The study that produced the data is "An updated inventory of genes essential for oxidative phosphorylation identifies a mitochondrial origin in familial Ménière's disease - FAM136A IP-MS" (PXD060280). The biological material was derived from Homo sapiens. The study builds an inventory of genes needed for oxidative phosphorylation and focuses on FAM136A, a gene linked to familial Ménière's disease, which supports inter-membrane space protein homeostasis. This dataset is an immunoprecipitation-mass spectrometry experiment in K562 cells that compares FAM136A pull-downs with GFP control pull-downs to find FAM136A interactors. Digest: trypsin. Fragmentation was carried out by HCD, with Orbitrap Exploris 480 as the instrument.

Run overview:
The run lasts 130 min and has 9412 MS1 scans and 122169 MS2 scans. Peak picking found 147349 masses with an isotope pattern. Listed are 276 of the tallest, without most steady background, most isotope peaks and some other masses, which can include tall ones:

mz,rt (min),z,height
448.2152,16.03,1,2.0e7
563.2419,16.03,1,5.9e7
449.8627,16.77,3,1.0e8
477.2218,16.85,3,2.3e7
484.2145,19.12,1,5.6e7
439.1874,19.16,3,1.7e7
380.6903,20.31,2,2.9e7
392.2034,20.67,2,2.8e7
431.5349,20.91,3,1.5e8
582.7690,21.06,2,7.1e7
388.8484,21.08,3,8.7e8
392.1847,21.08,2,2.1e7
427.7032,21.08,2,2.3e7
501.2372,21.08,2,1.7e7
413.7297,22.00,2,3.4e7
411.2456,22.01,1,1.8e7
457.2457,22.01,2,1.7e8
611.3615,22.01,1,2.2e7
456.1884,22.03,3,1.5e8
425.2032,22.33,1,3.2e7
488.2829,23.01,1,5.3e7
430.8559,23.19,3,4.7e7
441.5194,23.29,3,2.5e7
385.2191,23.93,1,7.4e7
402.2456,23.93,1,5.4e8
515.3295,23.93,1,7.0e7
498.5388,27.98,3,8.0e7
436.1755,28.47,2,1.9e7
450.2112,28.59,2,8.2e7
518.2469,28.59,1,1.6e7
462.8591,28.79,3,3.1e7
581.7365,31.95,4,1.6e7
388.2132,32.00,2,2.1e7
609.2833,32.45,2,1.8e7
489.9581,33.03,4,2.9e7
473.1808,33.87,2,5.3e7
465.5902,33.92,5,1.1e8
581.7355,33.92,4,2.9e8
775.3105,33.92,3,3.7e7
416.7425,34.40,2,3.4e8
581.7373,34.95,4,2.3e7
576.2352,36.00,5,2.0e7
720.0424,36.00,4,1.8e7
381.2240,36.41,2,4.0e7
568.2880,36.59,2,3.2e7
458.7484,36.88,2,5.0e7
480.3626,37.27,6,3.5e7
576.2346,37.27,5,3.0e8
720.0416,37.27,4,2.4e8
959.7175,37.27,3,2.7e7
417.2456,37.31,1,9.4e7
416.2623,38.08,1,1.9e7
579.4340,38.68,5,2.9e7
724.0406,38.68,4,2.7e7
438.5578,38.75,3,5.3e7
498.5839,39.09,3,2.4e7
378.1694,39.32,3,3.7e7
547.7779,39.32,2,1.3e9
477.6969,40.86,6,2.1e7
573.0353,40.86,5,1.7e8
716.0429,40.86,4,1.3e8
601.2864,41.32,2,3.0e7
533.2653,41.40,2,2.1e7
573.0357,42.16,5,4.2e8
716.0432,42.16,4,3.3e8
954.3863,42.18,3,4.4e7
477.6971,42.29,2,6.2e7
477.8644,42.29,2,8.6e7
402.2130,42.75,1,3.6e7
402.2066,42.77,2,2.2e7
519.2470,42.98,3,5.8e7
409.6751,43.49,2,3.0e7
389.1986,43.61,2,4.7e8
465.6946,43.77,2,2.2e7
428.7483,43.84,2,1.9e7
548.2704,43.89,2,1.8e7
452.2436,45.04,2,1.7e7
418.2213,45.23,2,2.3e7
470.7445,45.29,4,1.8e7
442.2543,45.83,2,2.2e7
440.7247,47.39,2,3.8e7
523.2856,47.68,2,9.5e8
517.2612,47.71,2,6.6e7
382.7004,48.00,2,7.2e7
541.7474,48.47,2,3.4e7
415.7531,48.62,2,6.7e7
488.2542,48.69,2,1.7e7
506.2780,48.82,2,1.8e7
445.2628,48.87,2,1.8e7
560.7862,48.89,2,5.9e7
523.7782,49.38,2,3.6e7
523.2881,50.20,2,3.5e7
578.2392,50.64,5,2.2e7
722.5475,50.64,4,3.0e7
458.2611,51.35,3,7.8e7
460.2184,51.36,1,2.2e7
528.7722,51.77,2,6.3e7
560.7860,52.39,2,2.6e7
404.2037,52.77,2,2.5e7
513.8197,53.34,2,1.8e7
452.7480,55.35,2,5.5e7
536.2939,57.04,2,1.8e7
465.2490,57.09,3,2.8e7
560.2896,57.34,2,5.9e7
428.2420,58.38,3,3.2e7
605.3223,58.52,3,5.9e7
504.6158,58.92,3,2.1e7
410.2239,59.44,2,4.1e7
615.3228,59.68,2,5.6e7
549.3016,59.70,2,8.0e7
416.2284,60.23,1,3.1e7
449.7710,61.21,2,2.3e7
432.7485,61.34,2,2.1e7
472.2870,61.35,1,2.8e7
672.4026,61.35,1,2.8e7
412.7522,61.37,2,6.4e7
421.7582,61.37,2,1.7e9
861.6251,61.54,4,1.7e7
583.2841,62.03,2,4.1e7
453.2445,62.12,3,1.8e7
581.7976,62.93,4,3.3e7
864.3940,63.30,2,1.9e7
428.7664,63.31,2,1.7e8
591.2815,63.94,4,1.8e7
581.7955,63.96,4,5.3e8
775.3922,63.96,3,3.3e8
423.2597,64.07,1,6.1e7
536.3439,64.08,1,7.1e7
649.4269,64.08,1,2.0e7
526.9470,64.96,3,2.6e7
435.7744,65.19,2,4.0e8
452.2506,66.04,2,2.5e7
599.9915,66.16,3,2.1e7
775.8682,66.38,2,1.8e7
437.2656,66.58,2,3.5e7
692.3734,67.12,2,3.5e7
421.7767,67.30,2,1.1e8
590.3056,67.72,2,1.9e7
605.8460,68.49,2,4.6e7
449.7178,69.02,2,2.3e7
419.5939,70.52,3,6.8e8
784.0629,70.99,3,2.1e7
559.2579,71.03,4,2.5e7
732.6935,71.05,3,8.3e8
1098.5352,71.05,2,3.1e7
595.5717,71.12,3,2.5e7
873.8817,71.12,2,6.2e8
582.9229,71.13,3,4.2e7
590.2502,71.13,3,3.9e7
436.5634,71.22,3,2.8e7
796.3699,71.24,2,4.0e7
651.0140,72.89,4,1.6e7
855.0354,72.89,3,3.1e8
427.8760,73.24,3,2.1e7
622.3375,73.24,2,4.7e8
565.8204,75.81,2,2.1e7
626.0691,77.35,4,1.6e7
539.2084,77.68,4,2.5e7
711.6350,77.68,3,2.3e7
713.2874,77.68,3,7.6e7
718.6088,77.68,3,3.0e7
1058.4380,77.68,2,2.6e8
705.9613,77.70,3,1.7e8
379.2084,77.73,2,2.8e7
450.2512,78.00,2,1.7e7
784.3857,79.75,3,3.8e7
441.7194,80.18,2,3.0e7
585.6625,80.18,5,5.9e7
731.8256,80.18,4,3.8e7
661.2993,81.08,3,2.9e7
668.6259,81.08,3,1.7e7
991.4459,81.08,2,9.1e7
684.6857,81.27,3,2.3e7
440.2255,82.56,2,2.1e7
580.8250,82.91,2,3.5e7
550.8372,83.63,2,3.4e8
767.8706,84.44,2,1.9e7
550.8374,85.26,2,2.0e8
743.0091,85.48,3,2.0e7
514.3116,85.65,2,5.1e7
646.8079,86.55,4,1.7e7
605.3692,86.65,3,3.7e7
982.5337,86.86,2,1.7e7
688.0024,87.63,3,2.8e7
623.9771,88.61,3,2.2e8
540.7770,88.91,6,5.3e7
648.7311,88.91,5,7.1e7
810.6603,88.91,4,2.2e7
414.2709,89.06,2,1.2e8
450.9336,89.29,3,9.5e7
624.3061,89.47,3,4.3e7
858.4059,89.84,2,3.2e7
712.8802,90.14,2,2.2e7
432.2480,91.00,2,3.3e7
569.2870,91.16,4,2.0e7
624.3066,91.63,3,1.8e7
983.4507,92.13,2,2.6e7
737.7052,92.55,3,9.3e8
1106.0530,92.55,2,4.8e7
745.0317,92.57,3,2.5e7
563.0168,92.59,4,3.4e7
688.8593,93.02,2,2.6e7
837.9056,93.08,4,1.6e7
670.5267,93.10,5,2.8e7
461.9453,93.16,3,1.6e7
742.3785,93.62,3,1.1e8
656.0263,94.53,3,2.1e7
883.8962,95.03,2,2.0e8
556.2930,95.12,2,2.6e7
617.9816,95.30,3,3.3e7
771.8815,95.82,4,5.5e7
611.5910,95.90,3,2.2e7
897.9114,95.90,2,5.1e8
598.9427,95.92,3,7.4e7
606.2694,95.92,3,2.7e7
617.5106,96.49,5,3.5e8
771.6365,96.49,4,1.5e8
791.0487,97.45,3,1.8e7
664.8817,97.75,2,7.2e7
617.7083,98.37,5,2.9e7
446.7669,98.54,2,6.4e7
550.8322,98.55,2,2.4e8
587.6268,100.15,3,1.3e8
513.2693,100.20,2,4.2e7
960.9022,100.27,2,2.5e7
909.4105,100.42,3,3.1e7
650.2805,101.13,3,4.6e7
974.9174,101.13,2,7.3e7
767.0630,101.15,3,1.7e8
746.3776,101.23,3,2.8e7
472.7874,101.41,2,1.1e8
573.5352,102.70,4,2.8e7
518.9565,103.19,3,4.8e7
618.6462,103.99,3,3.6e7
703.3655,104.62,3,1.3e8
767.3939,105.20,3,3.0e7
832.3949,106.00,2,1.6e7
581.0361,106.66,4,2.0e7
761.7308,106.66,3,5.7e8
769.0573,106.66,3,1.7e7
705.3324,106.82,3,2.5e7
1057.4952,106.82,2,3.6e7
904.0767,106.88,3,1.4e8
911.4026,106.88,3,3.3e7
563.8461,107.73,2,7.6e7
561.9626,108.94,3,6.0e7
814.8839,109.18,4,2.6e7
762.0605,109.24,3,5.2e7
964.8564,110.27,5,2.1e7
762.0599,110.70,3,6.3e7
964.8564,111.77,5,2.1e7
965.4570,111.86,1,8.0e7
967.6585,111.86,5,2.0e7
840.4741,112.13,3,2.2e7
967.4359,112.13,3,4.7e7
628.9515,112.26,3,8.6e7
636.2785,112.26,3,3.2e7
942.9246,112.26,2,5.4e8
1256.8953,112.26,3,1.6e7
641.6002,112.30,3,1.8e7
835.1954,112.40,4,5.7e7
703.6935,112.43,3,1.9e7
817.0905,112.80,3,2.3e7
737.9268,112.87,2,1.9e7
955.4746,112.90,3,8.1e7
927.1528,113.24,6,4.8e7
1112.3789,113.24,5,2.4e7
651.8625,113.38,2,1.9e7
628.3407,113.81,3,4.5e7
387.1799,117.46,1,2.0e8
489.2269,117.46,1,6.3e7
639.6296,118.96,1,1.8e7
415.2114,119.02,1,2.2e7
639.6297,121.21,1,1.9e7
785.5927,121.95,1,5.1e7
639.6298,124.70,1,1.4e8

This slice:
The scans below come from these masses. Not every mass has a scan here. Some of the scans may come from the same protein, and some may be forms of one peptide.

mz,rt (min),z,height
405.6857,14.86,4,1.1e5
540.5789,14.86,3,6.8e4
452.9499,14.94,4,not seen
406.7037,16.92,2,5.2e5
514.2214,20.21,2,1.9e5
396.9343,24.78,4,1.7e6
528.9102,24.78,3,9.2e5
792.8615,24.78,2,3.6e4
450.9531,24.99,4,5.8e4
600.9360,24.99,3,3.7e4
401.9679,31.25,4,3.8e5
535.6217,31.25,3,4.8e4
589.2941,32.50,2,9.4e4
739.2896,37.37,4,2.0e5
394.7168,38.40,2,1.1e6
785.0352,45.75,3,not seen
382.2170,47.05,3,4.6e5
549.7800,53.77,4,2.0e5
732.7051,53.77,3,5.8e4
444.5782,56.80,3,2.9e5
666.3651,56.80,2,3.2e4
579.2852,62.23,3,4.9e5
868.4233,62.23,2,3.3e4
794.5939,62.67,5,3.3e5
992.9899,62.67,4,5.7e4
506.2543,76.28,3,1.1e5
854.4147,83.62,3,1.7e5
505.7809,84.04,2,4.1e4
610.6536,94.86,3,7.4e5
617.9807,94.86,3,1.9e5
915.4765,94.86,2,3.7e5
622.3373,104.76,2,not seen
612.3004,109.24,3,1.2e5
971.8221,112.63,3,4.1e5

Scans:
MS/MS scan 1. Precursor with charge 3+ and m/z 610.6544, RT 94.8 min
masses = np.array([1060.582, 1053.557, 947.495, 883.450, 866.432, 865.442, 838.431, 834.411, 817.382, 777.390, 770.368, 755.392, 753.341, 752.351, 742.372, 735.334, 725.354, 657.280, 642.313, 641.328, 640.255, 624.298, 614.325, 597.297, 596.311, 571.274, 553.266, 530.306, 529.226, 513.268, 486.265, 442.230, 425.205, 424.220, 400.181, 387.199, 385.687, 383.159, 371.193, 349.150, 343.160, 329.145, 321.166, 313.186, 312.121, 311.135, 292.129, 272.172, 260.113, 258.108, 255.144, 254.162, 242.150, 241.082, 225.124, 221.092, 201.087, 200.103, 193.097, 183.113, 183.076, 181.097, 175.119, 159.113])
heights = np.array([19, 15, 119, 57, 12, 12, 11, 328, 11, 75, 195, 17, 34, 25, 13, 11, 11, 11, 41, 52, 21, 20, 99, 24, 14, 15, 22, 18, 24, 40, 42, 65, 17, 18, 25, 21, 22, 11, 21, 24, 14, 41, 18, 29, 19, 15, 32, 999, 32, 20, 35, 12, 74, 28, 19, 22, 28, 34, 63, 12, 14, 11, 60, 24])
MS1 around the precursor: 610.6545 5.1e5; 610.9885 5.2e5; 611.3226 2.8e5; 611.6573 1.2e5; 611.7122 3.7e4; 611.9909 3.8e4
Peak annotations: 175.119 -> y1 +R; 272.172 -> y2 +P; 387.199 -> y3 +D; 486.265 -> y4 +V; 614.325 -> y5 +Q; 777.390 -> y6 +Y; 834.411 -> y7 +G; 947.495 -> y8 +L; 1060.582 -> y9 +L; 242.150 -> b2 +LQ; 313.186 -> b3 +A; 442.230 -> b4 +E; 513.268 -> b5 +A; 641.328 -> b6 +Q; 770.368 -> b7 +E; 883.450 -> b8 +L; 1053.557 -> b10 +LG; 254.162 -> y2-18; 255.144 -> y2-17; 596.311 -> y5-18; 597.297 -> y5-17; 817.382 -> y7-17; 225.124 -> b2-17; 424.220 -> b4-18; 425.205 -> b4-17; 624.298 -> b6-17; 752.351 -> b7-18; 753.341 -> b7-17; 865.442 -> b8-18; 866.432 -> b8-17; 742.372 -> a7; 183.076 -> internal AE-18; 193.097 -> internal GY-28; 200.103 -> internal QA; 201.087 -> internal AE; 221.092 -> internal GY; 258.108 -> internal QE; 292.129 -> internal YQ; 311.135 -> internal QAE-18; 329.145 -> internal QAE; 343.160 -> internal QVD; 349.150 -> internal GYQ; 371.193 -> internal QEL; 400.181 -> internal QAEA
Likeliest peptide: LQAEAQELLGYQVDPR 99%
From: Large ribosomal subunit protein mL64 (GADD45GIP1, Q8TAE8)

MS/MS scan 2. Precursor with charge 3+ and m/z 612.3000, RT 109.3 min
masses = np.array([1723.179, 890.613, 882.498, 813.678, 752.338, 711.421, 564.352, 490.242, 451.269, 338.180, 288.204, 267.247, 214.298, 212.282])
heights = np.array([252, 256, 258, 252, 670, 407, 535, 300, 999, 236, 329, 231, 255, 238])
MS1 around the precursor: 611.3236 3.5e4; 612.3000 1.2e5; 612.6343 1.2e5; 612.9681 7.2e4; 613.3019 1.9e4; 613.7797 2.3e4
Peak annotations: 288.204 -> y2 +RI; 451.269 -> y3 +Y; 564.352 -> y4 +L; 711.421 -> y5 +F; 490.242 -> b4; 752.338 -> b6 +FD
Likeliest peptide: GREFFDSNGNFLYRI 99%
From: Neugrin (NGRN, Q9NPE2)

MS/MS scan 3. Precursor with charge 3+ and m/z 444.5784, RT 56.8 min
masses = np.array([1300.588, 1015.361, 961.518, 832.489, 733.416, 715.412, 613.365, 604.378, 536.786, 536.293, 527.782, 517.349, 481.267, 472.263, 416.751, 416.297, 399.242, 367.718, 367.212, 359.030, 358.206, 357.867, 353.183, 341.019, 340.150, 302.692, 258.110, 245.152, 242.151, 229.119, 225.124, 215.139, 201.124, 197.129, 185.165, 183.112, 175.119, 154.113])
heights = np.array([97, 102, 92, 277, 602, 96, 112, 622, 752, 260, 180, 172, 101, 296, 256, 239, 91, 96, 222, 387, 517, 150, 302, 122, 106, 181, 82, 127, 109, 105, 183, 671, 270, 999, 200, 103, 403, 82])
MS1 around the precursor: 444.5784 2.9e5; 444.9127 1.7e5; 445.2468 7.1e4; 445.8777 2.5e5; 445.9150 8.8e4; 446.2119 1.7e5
Peak annotations: 175.119 -> y1 +R; 416.297 -> y3 +LK; 517.349 -> y4 +T; 604.378 -> y5 +S; 302.692 -> y5^2; 733.416 -> y6 +E; 367.212 -> y6^2; 832.489 -> y7 +V; 416.751 -> y7^2; 961.518 -> y8 +E; 481.267 -> y8^2; 715.412 -> y6-18; 358.206 -> y6-18^2; 472.263 -> y8-18^2; 536.293 -> y9-18^2; 536.786 -> y9-17^2; 225.124 -> b2-18; 353.183 -> b3-18; 215.139 -> a2; 201.124 -> internal EV-28; 229.119 -> internal EV; 242.151 -> internal LQ; 258.110 -> internal QE
Likeliest peptide: ELQEVESTLKR 99%
From: Neugrin (NGRN, Q9NPE2)

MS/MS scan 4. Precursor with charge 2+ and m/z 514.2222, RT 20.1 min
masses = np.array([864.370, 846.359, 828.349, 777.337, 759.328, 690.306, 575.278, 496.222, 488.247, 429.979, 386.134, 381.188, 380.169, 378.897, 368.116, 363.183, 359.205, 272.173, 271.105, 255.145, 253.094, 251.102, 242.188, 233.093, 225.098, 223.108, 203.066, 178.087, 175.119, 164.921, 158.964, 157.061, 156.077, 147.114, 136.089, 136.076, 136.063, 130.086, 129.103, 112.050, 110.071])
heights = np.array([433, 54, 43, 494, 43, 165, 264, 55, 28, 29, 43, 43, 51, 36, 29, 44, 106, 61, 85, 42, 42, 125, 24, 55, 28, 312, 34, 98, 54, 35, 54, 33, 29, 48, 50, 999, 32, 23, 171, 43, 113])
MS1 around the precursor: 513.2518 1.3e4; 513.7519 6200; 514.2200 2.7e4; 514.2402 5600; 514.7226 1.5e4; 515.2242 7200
Peak annotations: 175.119 -> y1 +R; 272.173 -> y2 +P; 359.205 -> y3 +S; 488.247 -> y4 +E; 575.278 -> y5 +S; 690.306 -> y6 +D; 777.337 -> y7 +S; 864.370 -> y8 +S; 251.102 -> b2 +YS; 255.145 -> y2-17; 759.328 -> y7-18; 380.169 -> y7-18^2; 846.359 -> y8-18; 233.093 -> b2-18; 223.108 -> a2; 203.066 -> internal SD; 136.076 -> imm. Y
Likeliest peptide: YSSDSESPR 99%
From: Neugrin (NGRN, Q9NPE2)

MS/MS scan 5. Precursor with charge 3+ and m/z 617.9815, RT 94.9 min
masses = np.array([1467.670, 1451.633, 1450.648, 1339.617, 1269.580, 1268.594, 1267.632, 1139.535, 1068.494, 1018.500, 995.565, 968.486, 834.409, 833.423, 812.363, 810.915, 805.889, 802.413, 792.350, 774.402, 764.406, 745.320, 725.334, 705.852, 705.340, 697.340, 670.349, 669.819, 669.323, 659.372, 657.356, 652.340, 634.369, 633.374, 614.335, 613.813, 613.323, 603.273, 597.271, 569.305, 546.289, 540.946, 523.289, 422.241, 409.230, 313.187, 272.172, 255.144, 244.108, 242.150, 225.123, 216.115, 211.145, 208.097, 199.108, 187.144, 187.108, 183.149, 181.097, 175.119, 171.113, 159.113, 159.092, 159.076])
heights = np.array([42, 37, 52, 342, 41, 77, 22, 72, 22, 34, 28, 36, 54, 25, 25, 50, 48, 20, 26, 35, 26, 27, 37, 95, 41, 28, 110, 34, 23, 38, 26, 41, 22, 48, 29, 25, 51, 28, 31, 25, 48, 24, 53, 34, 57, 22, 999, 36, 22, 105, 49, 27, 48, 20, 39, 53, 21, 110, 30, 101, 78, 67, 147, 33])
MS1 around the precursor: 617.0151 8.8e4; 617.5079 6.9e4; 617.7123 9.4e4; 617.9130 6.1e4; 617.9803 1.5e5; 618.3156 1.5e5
Against scan 1, this peptide measures about 21.98 Da heavier. Shared peaks include that scan's b2, b3, y1, y2 and y7. Shifted by that mass: that scan's b7 to 792.350.
Peak annotations: 175.119 -> y1 +R; 272.172 -> y2 +P; 834.409 -> y7; 705.852 -> y12^2; 805.889 -> y14^2 +AE; 242.150 -> b2 +LQ; 313.187 -> b3 +A; 792.350 -> b7; 255.144 -> y2-17; 697.340 -> y12-17^2; 225.123 -> b2-17
Likeliest peptide: LQAEAQELLGYQVDPR plus a sodium ion in place of a proton (+21.982 Da), site not determined 90%
From: Large ribosomal subunit protein mL64 (GADD45GIP1, Q8TAE8)

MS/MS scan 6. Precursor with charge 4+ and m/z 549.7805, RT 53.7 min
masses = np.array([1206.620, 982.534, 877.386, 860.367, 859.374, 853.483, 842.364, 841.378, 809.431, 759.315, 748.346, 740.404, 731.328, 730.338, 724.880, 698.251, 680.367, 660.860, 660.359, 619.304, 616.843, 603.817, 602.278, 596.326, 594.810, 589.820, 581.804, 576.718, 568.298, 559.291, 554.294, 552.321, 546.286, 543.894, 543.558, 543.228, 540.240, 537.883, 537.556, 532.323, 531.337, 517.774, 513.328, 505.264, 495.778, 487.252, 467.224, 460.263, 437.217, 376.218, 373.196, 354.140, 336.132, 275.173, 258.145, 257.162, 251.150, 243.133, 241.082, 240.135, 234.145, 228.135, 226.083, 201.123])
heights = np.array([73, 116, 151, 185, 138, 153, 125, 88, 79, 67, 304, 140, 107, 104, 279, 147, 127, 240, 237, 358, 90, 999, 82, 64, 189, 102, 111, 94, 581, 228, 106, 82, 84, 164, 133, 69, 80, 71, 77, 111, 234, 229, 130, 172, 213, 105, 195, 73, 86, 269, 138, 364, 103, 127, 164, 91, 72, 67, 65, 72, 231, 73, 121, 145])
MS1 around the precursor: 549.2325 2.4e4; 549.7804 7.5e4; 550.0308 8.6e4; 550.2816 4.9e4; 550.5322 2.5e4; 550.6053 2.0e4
Peak annotations: 275.173 -> y2 +QK; 376.218 -> y3 +T; 505.264 -> y4 +E; 619.304 -> y5 +N; 748.346 -> y6 +E; 877.386 -> y7 +E; 354.140 -> b3 +SEH; 467.224 -> b4 +L; 809.431 -> b7 +SVR; 517.774 -> b9^2 +PQ; 568.298 -> b10^2 +T; 1206.620 -> b11 +A; 603.817 -> b11^2; 660.359 -> b12^2 +L; 724.880 -> b13^2 +E; 257.162 -> y2-18; 258.145 -> y2-17; 487.252 -> y4-18; 602.278 -> y5-17; 730.338 -> y6-18; 731.328 -> y6-17; 859.374 -> y7-18; 860.367 -> y7-17; 336.132 -> b3-18; 559.291 -> b10-18^2; 594.810 -> b11-18^2; 201.123 -> internal LS; 243.133 -> internal LE; 251.150 -> internal HL; 660.860 -> b12^2 isotope
Likeliest peptide: SEHLSVRPQTALEENETQK 99%
From: Small ribosomal subunit protein mS23 (MRPS23, Q9Y3D9)

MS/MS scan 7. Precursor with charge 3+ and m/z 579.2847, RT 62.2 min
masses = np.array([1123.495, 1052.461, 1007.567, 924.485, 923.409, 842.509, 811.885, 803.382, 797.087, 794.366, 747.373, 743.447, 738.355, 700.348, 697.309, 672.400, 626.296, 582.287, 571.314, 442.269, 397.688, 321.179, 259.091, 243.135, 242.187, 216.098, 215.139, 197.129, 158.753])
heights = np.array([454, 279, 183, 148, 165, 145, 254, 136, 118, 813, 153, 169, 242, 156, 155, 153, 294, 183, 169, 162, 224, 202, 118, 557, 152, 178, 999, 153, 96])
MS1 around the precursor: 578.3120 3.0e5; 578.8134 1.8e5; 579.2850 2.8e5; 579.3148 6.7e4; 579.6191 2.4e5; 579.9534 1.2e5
Peak annotations: 321.179 -> y3 +SSK; 582.287 -> y5 +NF; 697.309 -> y6 +D; 794.366 -> y7 +P; 397.688 -> y7^2; 923.409 -> y8 +E; 1052.461 -> y9 +E; 1123.495 -> y10 +A; 626.296 -> y11^2 +K; 747.373 -> y13^2 +EL; 811.885 -> y14^2 +E; 243.135 -> b2 +LE; 738.355 -> y13-18^2; 803.382 -> y14-17^2; 924.485 -> b8-18; 215.139 -> a2; 242.187 -> internal LK; 259.091 -> internal EE; 442.269 -> internal ELKA
Likeliest peptide: LEELKAEEPDNFSSK 99%
From: Neugrin (NGRN, Q9NPE2)

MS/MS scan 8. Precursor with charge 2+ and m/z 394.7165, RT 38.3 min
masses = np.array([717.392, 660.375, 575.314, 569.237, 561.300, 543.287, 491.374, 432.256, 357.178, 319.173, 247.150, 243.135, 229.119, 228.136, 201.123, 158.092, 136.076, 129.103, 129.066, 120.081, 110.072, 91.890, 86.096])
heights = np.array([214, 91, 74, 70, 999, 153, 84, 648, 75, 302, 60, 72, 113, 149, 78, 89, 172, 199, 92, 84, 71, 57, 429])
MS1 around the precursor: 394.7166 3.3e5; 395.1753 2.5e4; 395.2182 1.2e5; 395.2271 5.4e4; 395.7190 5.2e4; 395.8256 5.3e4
Peak annotations: 432.256 -> y4; 561.300 -> y5 +E; 660.375 -> y6 +V; 228.136 -> b2 +QV; 357.178 -> b3 +E; 158.092 -> y1-17; 543.287 -> y5-18; 201.123 -> internal VT; 229.119 -> internal VE
Likeliest peptide: QVEGVTR 90%
From: Ninein (NIN, Q8N4C6)

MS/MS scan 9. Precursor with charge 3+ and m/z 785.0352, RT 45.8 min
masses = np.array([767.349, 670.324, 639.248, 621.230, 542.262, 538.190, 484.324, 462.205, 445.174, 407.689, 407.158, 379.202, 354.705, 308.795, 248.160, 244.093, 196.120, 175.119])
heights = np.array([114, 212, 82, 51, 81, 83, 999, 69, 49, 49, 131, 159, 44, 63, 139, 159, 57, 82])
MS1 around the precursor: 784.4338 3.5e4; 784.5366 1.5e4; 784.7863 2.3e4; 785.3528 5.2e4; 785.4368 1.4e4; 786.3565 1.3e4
Peak annotations: no ion series assigned
Likeliest peptide: unidentified

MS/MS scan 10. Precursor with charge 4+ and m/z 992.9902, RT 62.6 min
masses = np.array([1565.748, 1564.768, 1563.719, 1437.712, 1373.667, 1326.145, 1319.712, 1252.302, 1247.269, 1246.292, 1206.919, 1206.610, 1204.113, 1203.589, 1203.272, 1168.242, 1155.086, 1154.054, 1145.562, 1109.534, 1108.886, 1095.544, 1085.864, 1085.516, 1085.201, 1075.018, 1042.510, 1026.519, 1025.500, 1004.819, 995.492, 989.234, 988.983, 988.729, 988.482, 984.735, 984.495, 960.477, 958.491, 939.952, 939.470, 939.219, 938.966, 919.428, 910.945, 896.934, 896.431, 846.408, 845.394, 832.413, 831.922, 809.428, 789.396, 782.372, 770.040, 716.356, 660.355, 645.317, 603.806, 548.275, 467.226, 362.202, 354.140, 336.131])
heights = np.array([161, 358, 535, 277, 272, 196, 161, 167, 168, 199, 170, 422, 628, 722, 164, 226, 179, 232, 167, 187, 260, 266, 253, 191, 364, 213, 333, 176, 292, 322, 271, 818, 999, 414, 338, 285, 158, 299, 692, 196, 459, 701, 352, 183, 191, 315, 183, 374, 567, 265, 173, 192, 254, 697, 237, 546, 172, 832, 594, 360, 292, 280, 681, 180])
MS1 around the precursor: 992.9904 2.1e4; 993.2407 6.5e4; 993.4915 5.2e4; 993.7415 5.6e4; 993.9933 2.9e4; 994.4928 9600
Against scan 6, the neutral mass is about 1772.84 Da heavier. Shared peaks include scan 6's b3, b4, b7, b11, b11^2 and b12^2.
Peak annotations: 362.202 -> y3 +QSK; 548.275 -> y5 +AD; 645.317 -> y6 +P; 716.356 -> y7 +A; 845.394 -> y8 +E; 958.491 -> y9 +L; 1095.544 -> y10 +H; 1563.719 -> y14; 782.372 -> y14^2; 831.922 -> y15^2 +V; 896.431 -> y16^2 +E; 960.477 -> y17^2 +K; 1075.018 -> y19^2 +TQ; 1168.242 -> y31^3; 938.966 -> y33^4 +HL; 354.140 -> b3 +SEH; 467.226 -> b4 +L; 809.428 -> b7 +SVR; 1206.610 -> b11; 603.806 -> b11^2; 1319.712 -> b12 +L; 660.355 -> b12^2; 789.396 -> b14^2 +EE; 846.408 -> b15^2 +N; 910.945 -> b16^2 +E; 1025.500 -> b18^2 +TQ; 1154.054 -> b20^2 +KE; 1203.589 -> b21^2 +V; 1373.667 -> b24^2 +PQD; 1437.712 -> b25^2 +Q; 1085.201 -> b28^3 +HLE; 1108.886 -> b29^3 +A; 336.131 -> b3-18; 1145.562 -> b20-17^2; 988.482 -> prec-18^4; 988.729 -> prec-17^4; 896.934 -> y16^2 isotope; 939.219 -> y33^4 isotope; 939.470 -> y33^4 2nd isotope; 988.983 -> prec-17^4 isotope; 989.234 -> prec-17^4 2nd isotope
Likeliest peptide: SEHLSVRPQTALEENETQKEVPQDQHLEAPADQSK 99%
From: Small ribosomal subunit protein mS23 (MRPS23, Q9Y3D9)

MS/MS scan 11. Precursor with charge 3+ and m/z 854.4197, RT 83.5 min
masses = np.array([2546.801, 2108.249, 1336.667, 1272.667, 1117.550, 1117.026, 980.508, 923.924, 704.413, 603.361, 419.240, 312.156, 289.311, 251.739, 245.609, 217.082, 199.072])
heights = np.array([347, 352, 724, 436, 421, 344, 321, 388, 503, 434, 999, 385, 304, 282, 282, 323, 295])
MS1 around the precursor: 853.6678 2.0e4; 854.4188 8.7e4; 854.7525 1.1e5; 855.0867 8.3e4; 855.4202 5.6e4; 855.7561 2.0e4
Peak annotations: 419.240 -> y3 +PFR; 603.361 -> y5 +AI; 704.413 -> y6 +T; 1336.667 -> y12; 217.082 -> b2 +ES; 1272.667 -> y12-64; 199.072 -> b2-18; 312.156 -> b3-18
Likeliest peptide: ESIGSLQNGTHTPSTAM(+15.99)ETAIPFR 90%
From: Poly(A) RNA polymerase, mitochondrial (MTPAP, Q9NVV4)

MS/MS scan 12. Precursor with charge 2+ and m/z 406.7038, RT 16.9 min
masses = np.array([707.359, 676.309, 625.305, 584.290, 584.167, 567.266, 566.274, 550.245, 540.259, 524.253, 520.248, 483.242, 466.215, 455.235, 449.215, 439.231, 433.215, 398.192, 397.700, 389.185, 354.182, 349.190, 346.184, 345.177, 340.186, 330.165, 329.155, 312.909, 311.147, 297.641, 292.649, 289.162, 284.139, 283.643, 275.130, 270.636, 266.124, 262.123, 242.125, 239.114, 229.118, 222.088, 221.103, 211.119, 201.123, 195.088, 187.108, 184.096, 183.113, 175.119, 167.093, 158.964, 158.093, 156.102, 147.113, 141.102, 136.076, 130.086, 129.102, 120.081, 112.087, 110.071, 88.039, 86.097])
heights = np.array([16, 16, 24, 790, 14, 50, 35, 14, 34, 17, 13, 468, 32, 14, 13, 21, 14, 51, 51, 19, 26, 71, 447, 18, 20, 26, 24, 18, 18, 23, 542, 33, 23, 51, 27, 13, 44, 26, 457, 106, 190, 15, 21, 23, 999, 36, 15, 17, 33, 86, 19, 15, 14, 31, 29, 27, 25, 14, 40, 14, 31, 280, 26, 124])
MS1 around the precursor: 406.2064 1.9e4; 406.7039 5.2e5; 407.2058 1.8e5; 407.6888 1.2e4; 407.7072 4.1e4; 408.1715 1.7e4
Peak annotations: 175.119 -> y1 +R; 289.162 -> y2 +N; 346.184 -> y3 +G; 483.242 -> y4 +H; 242.125 -> y4^2; 584.290 -> y5 +T; 292.649 -> y5^2; 349.190 -> y6^2 +I; 229.118 -> b2 +DI; 330.165 -> b3 +T; 158.093 -> y1-17; 329.155 -> y3-17; 466.215 -> y4-17; 566.274 -> y5-18; 567.266 -> y5-17; 283.643 -> y5-18^2; 340.186 -> y6-18^2; 449.215 -> b4-18; 88.039 -> a1; 201.123 -> a2; 397.700 -> prec-18^2; 398.192 -> prec-17^2; 167.093 -> internal HG-28; 195.088 -> internal HG; 211.119 -> internal TH-28; 221.103 -> internal TH-18; 239.114 -> internal TH; 86.097 -> imm. L/I; 110.071 -> imm. H; 112.087 -> imm. R-17
Likeliest peptide: DITHGNR 99%
From: Large ribosomal subunit protein mL49 (MRPL49, Q13405)

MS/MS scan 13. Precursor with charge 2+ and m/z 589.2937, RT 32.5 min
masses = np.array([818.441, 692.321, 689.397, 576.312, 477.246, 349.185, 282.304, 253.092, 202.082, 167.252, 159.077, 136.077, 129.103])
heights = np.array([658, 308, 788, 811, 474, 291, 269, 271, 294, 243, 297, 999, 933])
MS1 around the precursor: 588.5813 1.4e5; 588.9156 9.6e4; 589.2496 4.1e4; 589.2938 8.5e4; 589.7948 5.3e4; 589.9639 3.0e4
Peak annotations: 349.185 -> y3 +SSR; 477.246 -> y4 +Q; 576.312 -> y5 +V; 689.397 -> y6 +L; 818.441 -> y7 +E; 159.077 -> b2 +AS; 202.082 -> internal SN
Likeliest peptide: ASNSELVQSSR 99%
From: Keratin, type I cytoskeletal 16 (KRT16, P08779) (or a close relative)

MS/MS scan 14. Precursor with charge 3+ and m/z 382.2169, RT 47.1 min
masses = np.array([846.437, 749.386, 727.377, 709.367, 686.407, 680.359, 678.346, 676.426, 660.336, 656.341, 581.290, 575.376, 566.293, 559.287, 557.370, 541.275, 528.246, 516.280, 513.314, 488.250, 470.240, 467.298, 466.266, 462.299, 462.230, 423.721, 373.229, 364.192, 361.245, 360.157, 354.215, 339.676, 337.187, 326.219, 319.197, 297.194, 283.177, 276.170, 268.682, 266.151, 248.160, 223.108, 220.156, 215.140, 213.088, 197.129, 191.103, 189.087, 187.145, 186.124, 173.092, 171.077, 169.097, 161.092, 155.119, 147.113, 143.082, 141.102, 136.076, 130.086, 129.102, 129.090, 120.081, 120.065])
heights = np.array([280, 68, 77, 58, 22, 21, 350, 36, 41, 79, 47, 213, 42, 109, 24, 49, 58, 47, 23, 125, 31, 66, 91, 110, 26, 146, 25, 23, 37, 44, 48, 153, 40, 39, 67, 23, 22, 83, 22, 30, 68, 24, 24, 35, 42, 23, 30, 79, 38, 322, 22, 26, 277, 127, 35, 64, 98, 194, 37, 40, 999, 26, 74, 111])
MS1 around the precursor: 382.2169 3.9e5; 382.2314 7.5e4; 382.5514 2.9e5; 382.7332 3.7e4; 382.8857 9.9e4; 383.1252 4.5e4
Peak annotations: 120.065 -> y1 +T; 191.103 -> y2 +A; 319.197 -> y3 +K; 466.266 -> y4 +F; 581.290 -> y5 +D; 678.346 -> y6 +P; 339.676 -> y6^2; 749.386 -> y7 +A; 846.437 -> y8 +P; 423.721 -> y8^2; 516.280 -> y10^2 +GK; 467.298 -> b5; 173.092 -> y2-18; 660.336 -> y6-18; 141.102 -> b3-18^2; 266.151 -> internal PAP; 283.177 -> internal GKP; 297.194 -> internal KPA; 354.215 -> internal GKPA; 360.157 -> internal PDF; 488.250 -> internal PDFK; 528.246 -> internal PAPDF; 559.287 -> internal PDFKA; 656.341 -> internal PAPDFK; 120.081 -> imm. F
Likeliest peptide: IGKPAPDFKAT 99%
From: Peroxiredoxin-2 (PRDX2, P32119)

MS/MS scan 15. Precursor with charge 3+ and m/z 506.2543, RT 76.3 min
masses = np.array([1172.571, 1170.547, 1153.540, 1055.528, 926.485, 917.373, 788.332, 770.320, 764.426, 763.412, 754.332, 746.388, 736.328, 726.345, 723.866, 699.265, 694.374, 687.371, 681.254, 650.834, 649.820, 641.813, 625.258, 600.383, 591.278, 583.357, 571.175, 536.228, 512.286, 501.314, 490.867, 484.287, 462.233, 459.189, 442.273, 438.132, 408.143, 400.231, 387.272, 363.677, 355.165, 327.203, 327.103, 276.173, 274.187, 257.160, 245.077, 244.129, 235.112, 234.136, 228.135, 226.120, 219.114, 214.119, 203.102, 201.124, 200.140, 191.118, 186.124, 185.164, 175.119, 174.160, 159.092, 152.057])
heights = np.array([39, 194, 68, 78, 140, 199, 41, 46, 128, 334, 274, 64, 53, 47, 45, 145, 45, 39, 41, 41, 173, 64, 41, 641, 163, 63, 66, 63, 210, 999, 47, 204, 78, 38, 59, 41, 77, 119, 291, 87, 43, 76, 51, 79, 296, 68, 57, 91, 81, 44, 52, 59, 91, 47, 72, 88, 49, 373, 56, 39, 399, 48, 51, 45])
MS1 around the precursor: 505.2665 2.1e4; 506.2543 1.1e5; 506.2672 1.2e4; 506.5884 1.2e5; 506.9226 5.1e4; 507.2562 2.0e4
Peak annotations: 175.119 -> y1 +R; 274.187 -> y2 +V; 387.272 -> y3 +L; 501.314 -> y4 +N; 600.383 -> y5 +V; 763.412 -> y6 +M(+31.99); 926.485 -> y7 +Y; 1055.528 -> y8 +E; 1170.547 -> y9 +D; 649.820 -> y10^2 +K; 219.114 -> b2 +AF; 462.233 -> b4 +KD; 591.278 -> b5 +E; 917.373 -> b7 +YM(+31.99); 459.189 -> b7^2; 257.160 -> y2-17; 484.287 -> y4-17; 583.357 -> y5-17; 746.388 -> y6-17; 736.328 -> b6-18; 191.118 -> a2; 186.124 -> internal VN-28; 200.140 -> internal NL-28; 214.119 -> internal VN; 228.135 -> internal NL; 244.129 -> internal KD; 245.077 -> internal DE; 276.173 -> internal FK; 327.103 -> internal YM(+31.99); 327.203 -> internal VNL; 408.143 -> internal DEY; 571.175 -> internal DEYM(+31.99)
Likeliest peptide: AFKDEYM(+31.99)VNLVR 90%
From: Large ribosomal subunit protein mL39 (MRPL39, Q9NYK5)

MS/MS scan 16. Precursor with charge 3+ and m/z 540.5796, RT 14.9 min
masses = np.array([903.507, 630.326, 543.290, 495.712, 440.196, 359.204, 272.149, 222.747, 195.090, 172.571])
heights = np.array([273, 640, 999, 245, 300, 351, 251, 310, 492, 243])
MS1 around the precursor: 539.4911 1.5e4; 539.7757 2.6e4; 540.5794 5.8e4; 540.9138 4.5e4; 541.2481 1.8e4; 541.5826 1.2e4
Peak annotations: 359.204 -> y3 +PSR; 543.290 -> y5 +PS; 272.149 -> y5^2; 630.326 -> y6 +S; 195.090 -> b2 +GH; 495.712 -> b11^2
Likeliest peptide: GHGQHGSGSGQSPSPSR 90%
From: Hornerin (HRNR, Q86YZ3)

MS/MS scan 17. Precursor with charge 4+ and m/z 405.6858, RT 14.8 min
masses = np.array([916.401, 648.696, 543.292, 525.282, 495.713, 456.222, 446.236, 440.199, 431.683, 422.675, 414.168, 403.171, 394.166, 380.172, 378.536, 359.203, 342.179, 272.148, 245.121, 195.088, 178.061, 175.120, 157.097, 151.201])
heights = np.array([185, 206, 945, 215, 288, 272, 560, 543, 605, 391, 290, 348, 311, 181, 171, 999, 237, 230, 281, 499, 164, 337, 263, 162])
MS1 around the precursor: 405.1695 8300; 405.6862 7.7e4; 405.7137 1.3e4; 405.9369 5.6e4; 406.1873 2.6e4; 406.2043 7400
The same neutral mass as scan 16, in a different charge state and at about the same time. The peaks in common include that scan's b2, b11^2, y3, y5 and y5^2.
Peak annotations: 175.120 -> y1 +R; 359.203 -> y3 +PS; 446.236 -> y4 +S; 543.292 -> y5 +P; 272.148 -> y5^2; 195.088 -> b2 +GH; 380.172 -> b4 +GQ; 403.171 -> b9^2; 431.683 -> b10^2 +G; 495.713 -> b11^2 +Q; 245.121 -> y2-17; 342.179 -> y3-17; 525.282 -> y5-18; 394.166 -> b9-18^2; 422.675 -> b10-18^2
Likeliest peptide: GHGQHGSGSGQSPSPSR 99%
From: Hornerin (HRNR, Q86YZ3)

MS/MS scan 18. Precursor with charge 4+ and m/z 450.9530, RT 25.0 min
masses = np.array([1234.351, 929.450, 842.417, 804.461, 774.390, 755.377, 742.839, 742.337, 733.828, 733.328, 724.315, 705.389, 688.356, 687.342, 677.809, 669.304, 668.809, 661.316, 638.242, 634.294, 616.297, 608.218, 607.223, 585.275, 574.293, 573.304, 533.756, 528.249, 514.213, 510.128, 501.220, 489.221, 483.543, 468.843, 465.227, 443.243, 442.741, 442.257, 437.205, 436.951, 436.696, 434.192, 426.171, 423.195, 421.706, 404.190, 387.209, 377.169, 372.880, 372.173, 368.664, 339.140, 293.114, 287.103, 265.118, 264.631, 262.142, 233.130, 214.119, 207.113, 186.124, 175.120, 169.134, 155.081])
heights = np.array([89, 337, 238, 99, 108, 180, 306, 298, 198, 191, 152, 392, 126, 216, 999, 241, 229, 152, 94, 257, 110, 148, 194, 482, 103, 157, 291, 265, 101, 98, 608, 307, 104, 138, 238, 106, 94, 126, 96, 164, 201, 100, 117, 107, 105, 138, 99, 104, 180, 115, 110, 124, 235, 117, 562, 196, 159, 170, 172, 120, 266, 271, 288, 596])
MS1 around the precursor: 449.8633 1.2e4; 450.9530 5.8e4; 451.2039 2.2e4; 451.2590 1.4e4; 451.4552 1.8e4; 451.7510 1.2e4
Peak annotations: 528.249 -> y4; 264.631 -> y4^2; 585.275 -> y5 +G; 755.377 -> y7 +GL; 842.417 -> y8 +S; 421.706 -> y8^2; 929.450 -> y9 +S; 465.227 -> y9^2; 533.756 -> y10^2 +H; 404.190 -> y12^3 +SG; 634.294 -> y13^2 +G; 423.195 -> y13^3; 677.809 -> y14^2 +S; 742.337 -> y15^2 +E; 436.696 -> y17^4 +PY; 155.081 -> b2 +GP; 668.809 -> y14-18^2; 669.304 -> y14-17^2; 733.328 -> y15-18^2; 733.828 -> y15-17^2; 265.118 -> internal YE-28; 293.114 -> internal YE; 339.140 -> internal GSGH; 436.951 -> y17^4 isotope; 437.205 -> y17^4 2nd isotope; 742.839 -> y15^2 isotope
Likeliest peptide: GPYESGSGHSSGLGHRES 99%
From: Hornerin (HRNR, Q86YZ3)

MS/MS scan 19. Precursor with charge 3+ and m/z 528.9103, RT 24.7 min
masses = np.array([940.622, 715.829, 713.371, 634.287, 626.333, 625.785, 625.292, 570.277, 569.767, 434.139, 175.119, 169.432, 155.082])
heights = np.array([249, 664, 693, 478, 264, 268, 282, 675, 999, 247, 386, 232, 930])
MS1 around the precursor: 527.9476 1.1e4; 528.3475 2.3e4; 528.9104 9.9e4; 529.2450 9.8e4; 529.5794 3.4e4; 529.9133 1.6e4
Relative to scan 18, this peptide measures about 216.07 Da lighter. Recurring here: scan 18's b2. Shifted by that mass, divided by the ion's charge: scan 18's y8 to 626.333 (y6 here), y9 to 713.371 (y7 here), y14^2 to 569.767 (y12^2 here), y15^2 to 634.287 (y13^2 here).
Peak annotations: 175.119 -> y1 +R; 626.333 -> y6; 713.371 -> y7 +S; 569.767 -> y12^2; 634.287 -> y13^2 +E; 715.829 -> y14^2 +Y; 155.082 -> b2 +GP; 625.292 -> y13-18^2; 625.785 -> y13-17^2
Likeliest peptide: GPYESGSGHSSGLGHR 90%
From: Hornerin (HRNR, Q86YZ3)

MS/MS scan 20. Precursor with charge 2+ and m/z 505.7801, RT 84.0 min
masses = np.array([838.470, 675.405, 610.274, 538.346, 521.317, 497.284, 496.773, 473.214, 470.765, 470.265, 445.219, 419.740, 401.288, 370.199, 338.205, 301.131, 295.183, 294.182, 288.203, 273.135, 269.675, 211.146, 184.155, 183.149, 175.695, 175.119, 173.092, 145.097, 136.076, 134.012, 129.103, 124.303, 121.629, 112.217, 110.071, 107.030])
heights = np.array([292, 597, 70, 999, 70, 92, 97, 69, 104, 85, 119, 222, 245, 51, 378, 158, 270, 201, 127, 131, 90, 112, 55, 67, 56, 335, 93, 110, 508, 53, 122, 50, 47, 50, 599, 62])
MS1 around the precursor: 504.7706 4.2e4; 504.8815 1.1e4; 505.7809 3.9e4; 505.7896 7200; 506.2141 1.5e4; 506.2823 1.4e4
Peak annotations: 175.119 -> y1 +R; 288.203 -> y2 +I; 401.288 -> y3 +I; 538.346 -> y4 +H; 269.675 -> y4^2; 675.405 -> y5 +H; 338.205 -> y5^2; 838.470 -> y6 +Y; 419.740 -> y6^2; 470.265 -> y7^2 +T; 173.092 -> b2 +AT; 473.214 -> b4 +YH; 610.274 -> b5 +H; 521.317 -> y4-17; 145.097 -> a2; 445.219 -> a4; 496.773 -> prec-18^2; 273.135 -> internal YH-28; 301.131 -> internal YH; 110.071 -> imm. H; 136.076 -> imm. Y
Likeliest peptide: ATYHHIIR 99%
From: Small ribosomal subunit protein mS39 (PTCD3, Q96EY7)

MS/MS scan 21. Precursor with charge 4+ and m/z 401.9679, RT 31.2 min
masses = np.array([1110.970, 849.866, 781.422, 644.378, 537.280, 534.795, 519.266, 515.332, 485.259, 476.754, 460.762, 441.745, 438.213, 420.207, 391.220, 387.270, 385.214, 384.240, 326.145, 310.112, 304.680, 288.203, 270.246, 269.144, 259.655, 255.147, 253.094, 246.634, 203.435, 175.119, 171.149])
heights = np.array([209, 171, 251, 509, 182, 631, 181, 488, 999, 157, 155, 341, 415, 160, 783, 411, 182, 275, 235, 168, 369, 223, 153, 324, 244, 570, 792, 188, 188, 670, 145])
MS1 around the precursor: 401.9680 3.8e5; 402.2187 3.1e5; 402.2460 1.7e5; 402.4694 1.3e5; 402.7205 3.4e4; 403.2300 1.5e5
Peak annotations: 175.119 -> y1 +R; 288.203 -> y2 +L; 387.270 -> y3 +V; 515.332 -> y4 +Q; 644.378 -> y5 +E; 391.220 -> y6^2 +H; 441.745 -> y7^2 +T; 485.259 -> y8^2 +S; 534.795 -> y9^2 +V; 253.094 -> b2 +HD; 310.112 -> b3 +G; 438.213 -> b4 +K; 537.280 -> b5 +V; 269.144 -> b5^2; 519.266 -> b5-18; 326.145 -> internal STH
Likeliest peptide: HDGKVVSTHEQVLR 99%
From: Keratin, type I cytoskeletal 14 (KRT14, P02533) (or a close relative)

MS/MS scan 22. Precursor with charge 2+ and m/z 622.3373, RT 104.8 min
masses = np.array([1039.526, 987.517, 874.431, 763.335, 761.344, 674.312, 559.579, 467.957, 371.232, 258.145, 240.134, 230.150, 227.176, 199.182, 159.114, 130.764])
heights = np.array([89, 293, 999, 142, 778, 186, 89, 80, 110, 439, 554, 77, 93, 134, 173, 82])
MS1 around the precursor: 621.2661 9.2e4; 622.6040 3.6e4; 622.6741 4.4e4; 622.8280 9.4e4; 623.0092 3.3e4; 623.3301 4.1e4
Peak annotations: 674.312 -> y7; 761.344 -> y8 +S; 874.431 -> y9 +L; 240.134 -> internal LSG-18; 258.145 -> internal LSG
Likeliest peptide: KLQLSGPSDGNK 85%; or KQLLSGPSDGNK 5%
From: Protein FAM171A2 (FAM171A2, A8MVW0)

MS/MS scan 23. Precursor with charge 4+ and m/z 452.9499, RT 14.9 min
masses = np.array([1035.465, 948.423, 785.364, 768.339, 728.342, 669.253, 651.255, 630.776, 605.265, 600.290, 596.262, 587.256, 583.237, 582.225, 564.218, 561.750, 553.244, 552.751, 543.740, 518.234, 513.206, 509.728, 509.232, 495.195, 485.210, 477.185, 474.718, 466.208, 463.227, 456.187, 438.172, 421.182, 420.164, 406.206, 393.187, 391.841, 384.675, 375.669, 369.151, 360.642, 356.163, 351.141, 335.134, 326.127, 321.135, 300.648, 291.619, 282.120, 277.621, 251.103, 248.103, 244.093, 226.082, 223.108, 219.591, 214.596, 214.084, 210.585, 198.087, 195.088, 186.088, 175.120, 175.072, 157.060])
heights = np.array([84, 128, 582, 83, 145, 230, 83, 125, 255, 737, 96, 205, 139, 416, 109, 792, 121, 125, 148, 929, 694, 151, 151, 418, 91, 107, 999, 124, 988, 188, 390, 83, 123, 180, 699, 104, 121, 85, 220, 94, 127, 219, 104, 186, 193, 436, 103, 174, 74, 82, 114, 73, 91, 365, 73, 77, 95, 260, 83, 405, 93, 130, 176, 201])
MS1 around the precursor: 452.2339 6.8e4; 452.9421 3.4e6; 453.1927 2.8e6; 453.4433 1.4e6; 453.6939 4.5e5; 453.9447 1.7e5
Peak annotations: 175.120 -> y1 +R; 406.206 -> y4 +SGS; 463.227 -> y5 +G; 600.290 -> y6 +H; 300.648 -> y6^2; 728.342 -> y7 +Q; 785.364 -> y8 +G; 393.187 -> y8^2; 948.423 -> y9 +Y; 474.718 -> y9^2; 1035.465 -> y10 +S; 518.234 -> y10^2; 561.750 -> y11^2 +S; 605.265 -> y12^2 +S; 195.088 -> b2 +HG; 282.120 -> b3 +S; 369.151 -> b4 +S; 456.187 -> b5 +S; 513.206 -> b6 +G; 223.108 -> y5-18^2; 356.163 -> y7-17^2; 768.339 -> y8-17; 384.675 -> y8-17^2; 466.208 -> y9-17^2; 509.232 -> y10-18^2; 552.751 -> y11-18^2; 553.244 -> y11-17^2; 596.262 -> y12-18^2; 351.141 -> b4-18; 438.172 -> b5-18; 219.591 -> b5-18^2; 495.195 -> b6-18; 248.103 -> b6-18^2; 582.225 -> b7-18; 291.619 -> b7-18^2; 669.253 -> b8-18; 335.134 -> b8-18^2; 485.210 -> a6; 157.060 -> internal SS-18; 175.072 -> internal SS; 186.088 -> internal GQ; 251.103 -> internal SY
Likeliest peptide: HGSSSGSSSSYGQHGSGSR 90%
From: Hornerin (HRNR, Q86YZ3)

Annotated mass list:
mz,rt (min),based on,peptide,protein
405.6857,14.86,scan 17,GHGQHGSGSGQSPSPSR,HRNR
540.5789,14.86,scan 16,GHGQHGSGSGQSPSPSR,HRNR
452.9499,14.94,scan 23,HGSSSGSSSSYGQHGSGSR,HRNR
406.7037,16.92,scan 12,DITHGNR,MRPL49
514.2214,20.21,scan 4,YSSDSESPR,NGRN
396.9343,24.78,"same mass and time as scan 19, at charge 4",GPYESGSGHSSGLGHR,HRNR
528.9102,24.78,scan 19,GPYESGSGHSSGLGHR,HRNR
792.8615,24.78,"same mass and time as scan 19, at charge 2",GPYESGSGHSSGLGHR,HRNR
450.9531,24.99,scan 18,GPYESGSGHSSGLGHRES,HRNR
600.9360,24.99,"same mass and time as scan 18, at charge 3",GPYESGSGHSSGLGHRES,HRNR
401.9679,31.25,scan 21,HDGKVVSTHEQVLR,KRT14 (or a close relative)
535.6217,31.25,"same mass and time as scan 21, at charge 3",HDGKVVSTHEQVLR,KRT14 (or a close relative)
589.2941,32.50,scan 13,ASNSELVQSSR,KRT16 (or a close relative)
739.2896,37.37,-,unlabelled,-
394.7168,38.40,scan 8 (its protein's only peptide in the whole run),QVEGVTR,NIN (rests on one peptide)
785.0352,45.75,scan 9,unlabelled,-
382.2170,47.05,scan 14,IGKPAPDFKAT,PRDX2
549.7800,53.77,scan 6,SEHLSVRPQTALEENETQK,MRPS23
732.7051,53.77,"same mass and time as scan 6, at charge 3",SEHLSVRPQTALEENETQK,MRPS23
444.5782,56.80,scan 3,ELQEVESTLKR,NGRN
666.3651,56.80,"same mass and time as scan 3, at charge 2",ELQEVESTLKR,NGRN
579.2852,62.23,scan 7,LEELKAEEPDNFSSK,NGRN
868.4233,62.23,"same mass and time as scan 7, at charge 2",LEELKAEEPDNFSSK,NGRN
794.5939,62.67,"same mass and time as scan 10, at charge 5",SEHLSVRPQTALEENETQKEVPQDQHLEAPADQSK,MRPS23
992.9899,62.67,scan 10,SEHLSVRPQTALEENETQKEVPQDQHLEAPADQSK,MRPS23
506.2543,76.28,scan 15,AFKDEYM(+31.99)VNLVR,MRPL39
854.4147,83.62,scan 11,ESIGSLQNGTHTPSTAM(+15.99)ETAIPFR,MTPAP
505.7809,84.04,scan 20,ATYHHIIR,PTCD3
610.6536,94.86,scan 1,LQAEAQELLGYQVDPR,GADD45GIP1
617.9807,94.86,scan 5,LQAEAQELLGYQVDPR with a sodium ion in place of a proton (+21.982 Da); the site is not settled,GADD45GIP1
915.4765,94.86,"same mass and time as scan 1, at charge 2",LQAEAQELLGYQVDPR,GADD45GIP1
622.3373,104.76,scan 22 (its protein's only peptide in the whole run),KLQLSGPSDGNK,FAM171A2 (rests on one peptide)
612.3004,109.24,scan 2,GREFFDSNGNFLYRI,NGRN
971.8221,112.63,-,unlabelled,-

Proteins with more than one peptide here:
- Scans 2, 3, 4 and 7: 4 peptides of Neugrin (NGRN, Q9NPE2). These scans cover residues 49-59, 237-245, 258-272 and 277-291 of its 291 residues.
- Scans 6 and 10: 2 peptides of Small ribosomal subunit protein mS23 (MRPS23, Q9Y3D9). These scans cover residues 151-185 of its 190 residues.
- Scans 16, 17, 18, 19 and 23: 4 peptides of Hornerin (HRNR, Q86YZ3). These scans cover residues 973-991, 995-1011 and 1038-1055 of its 2850 residues.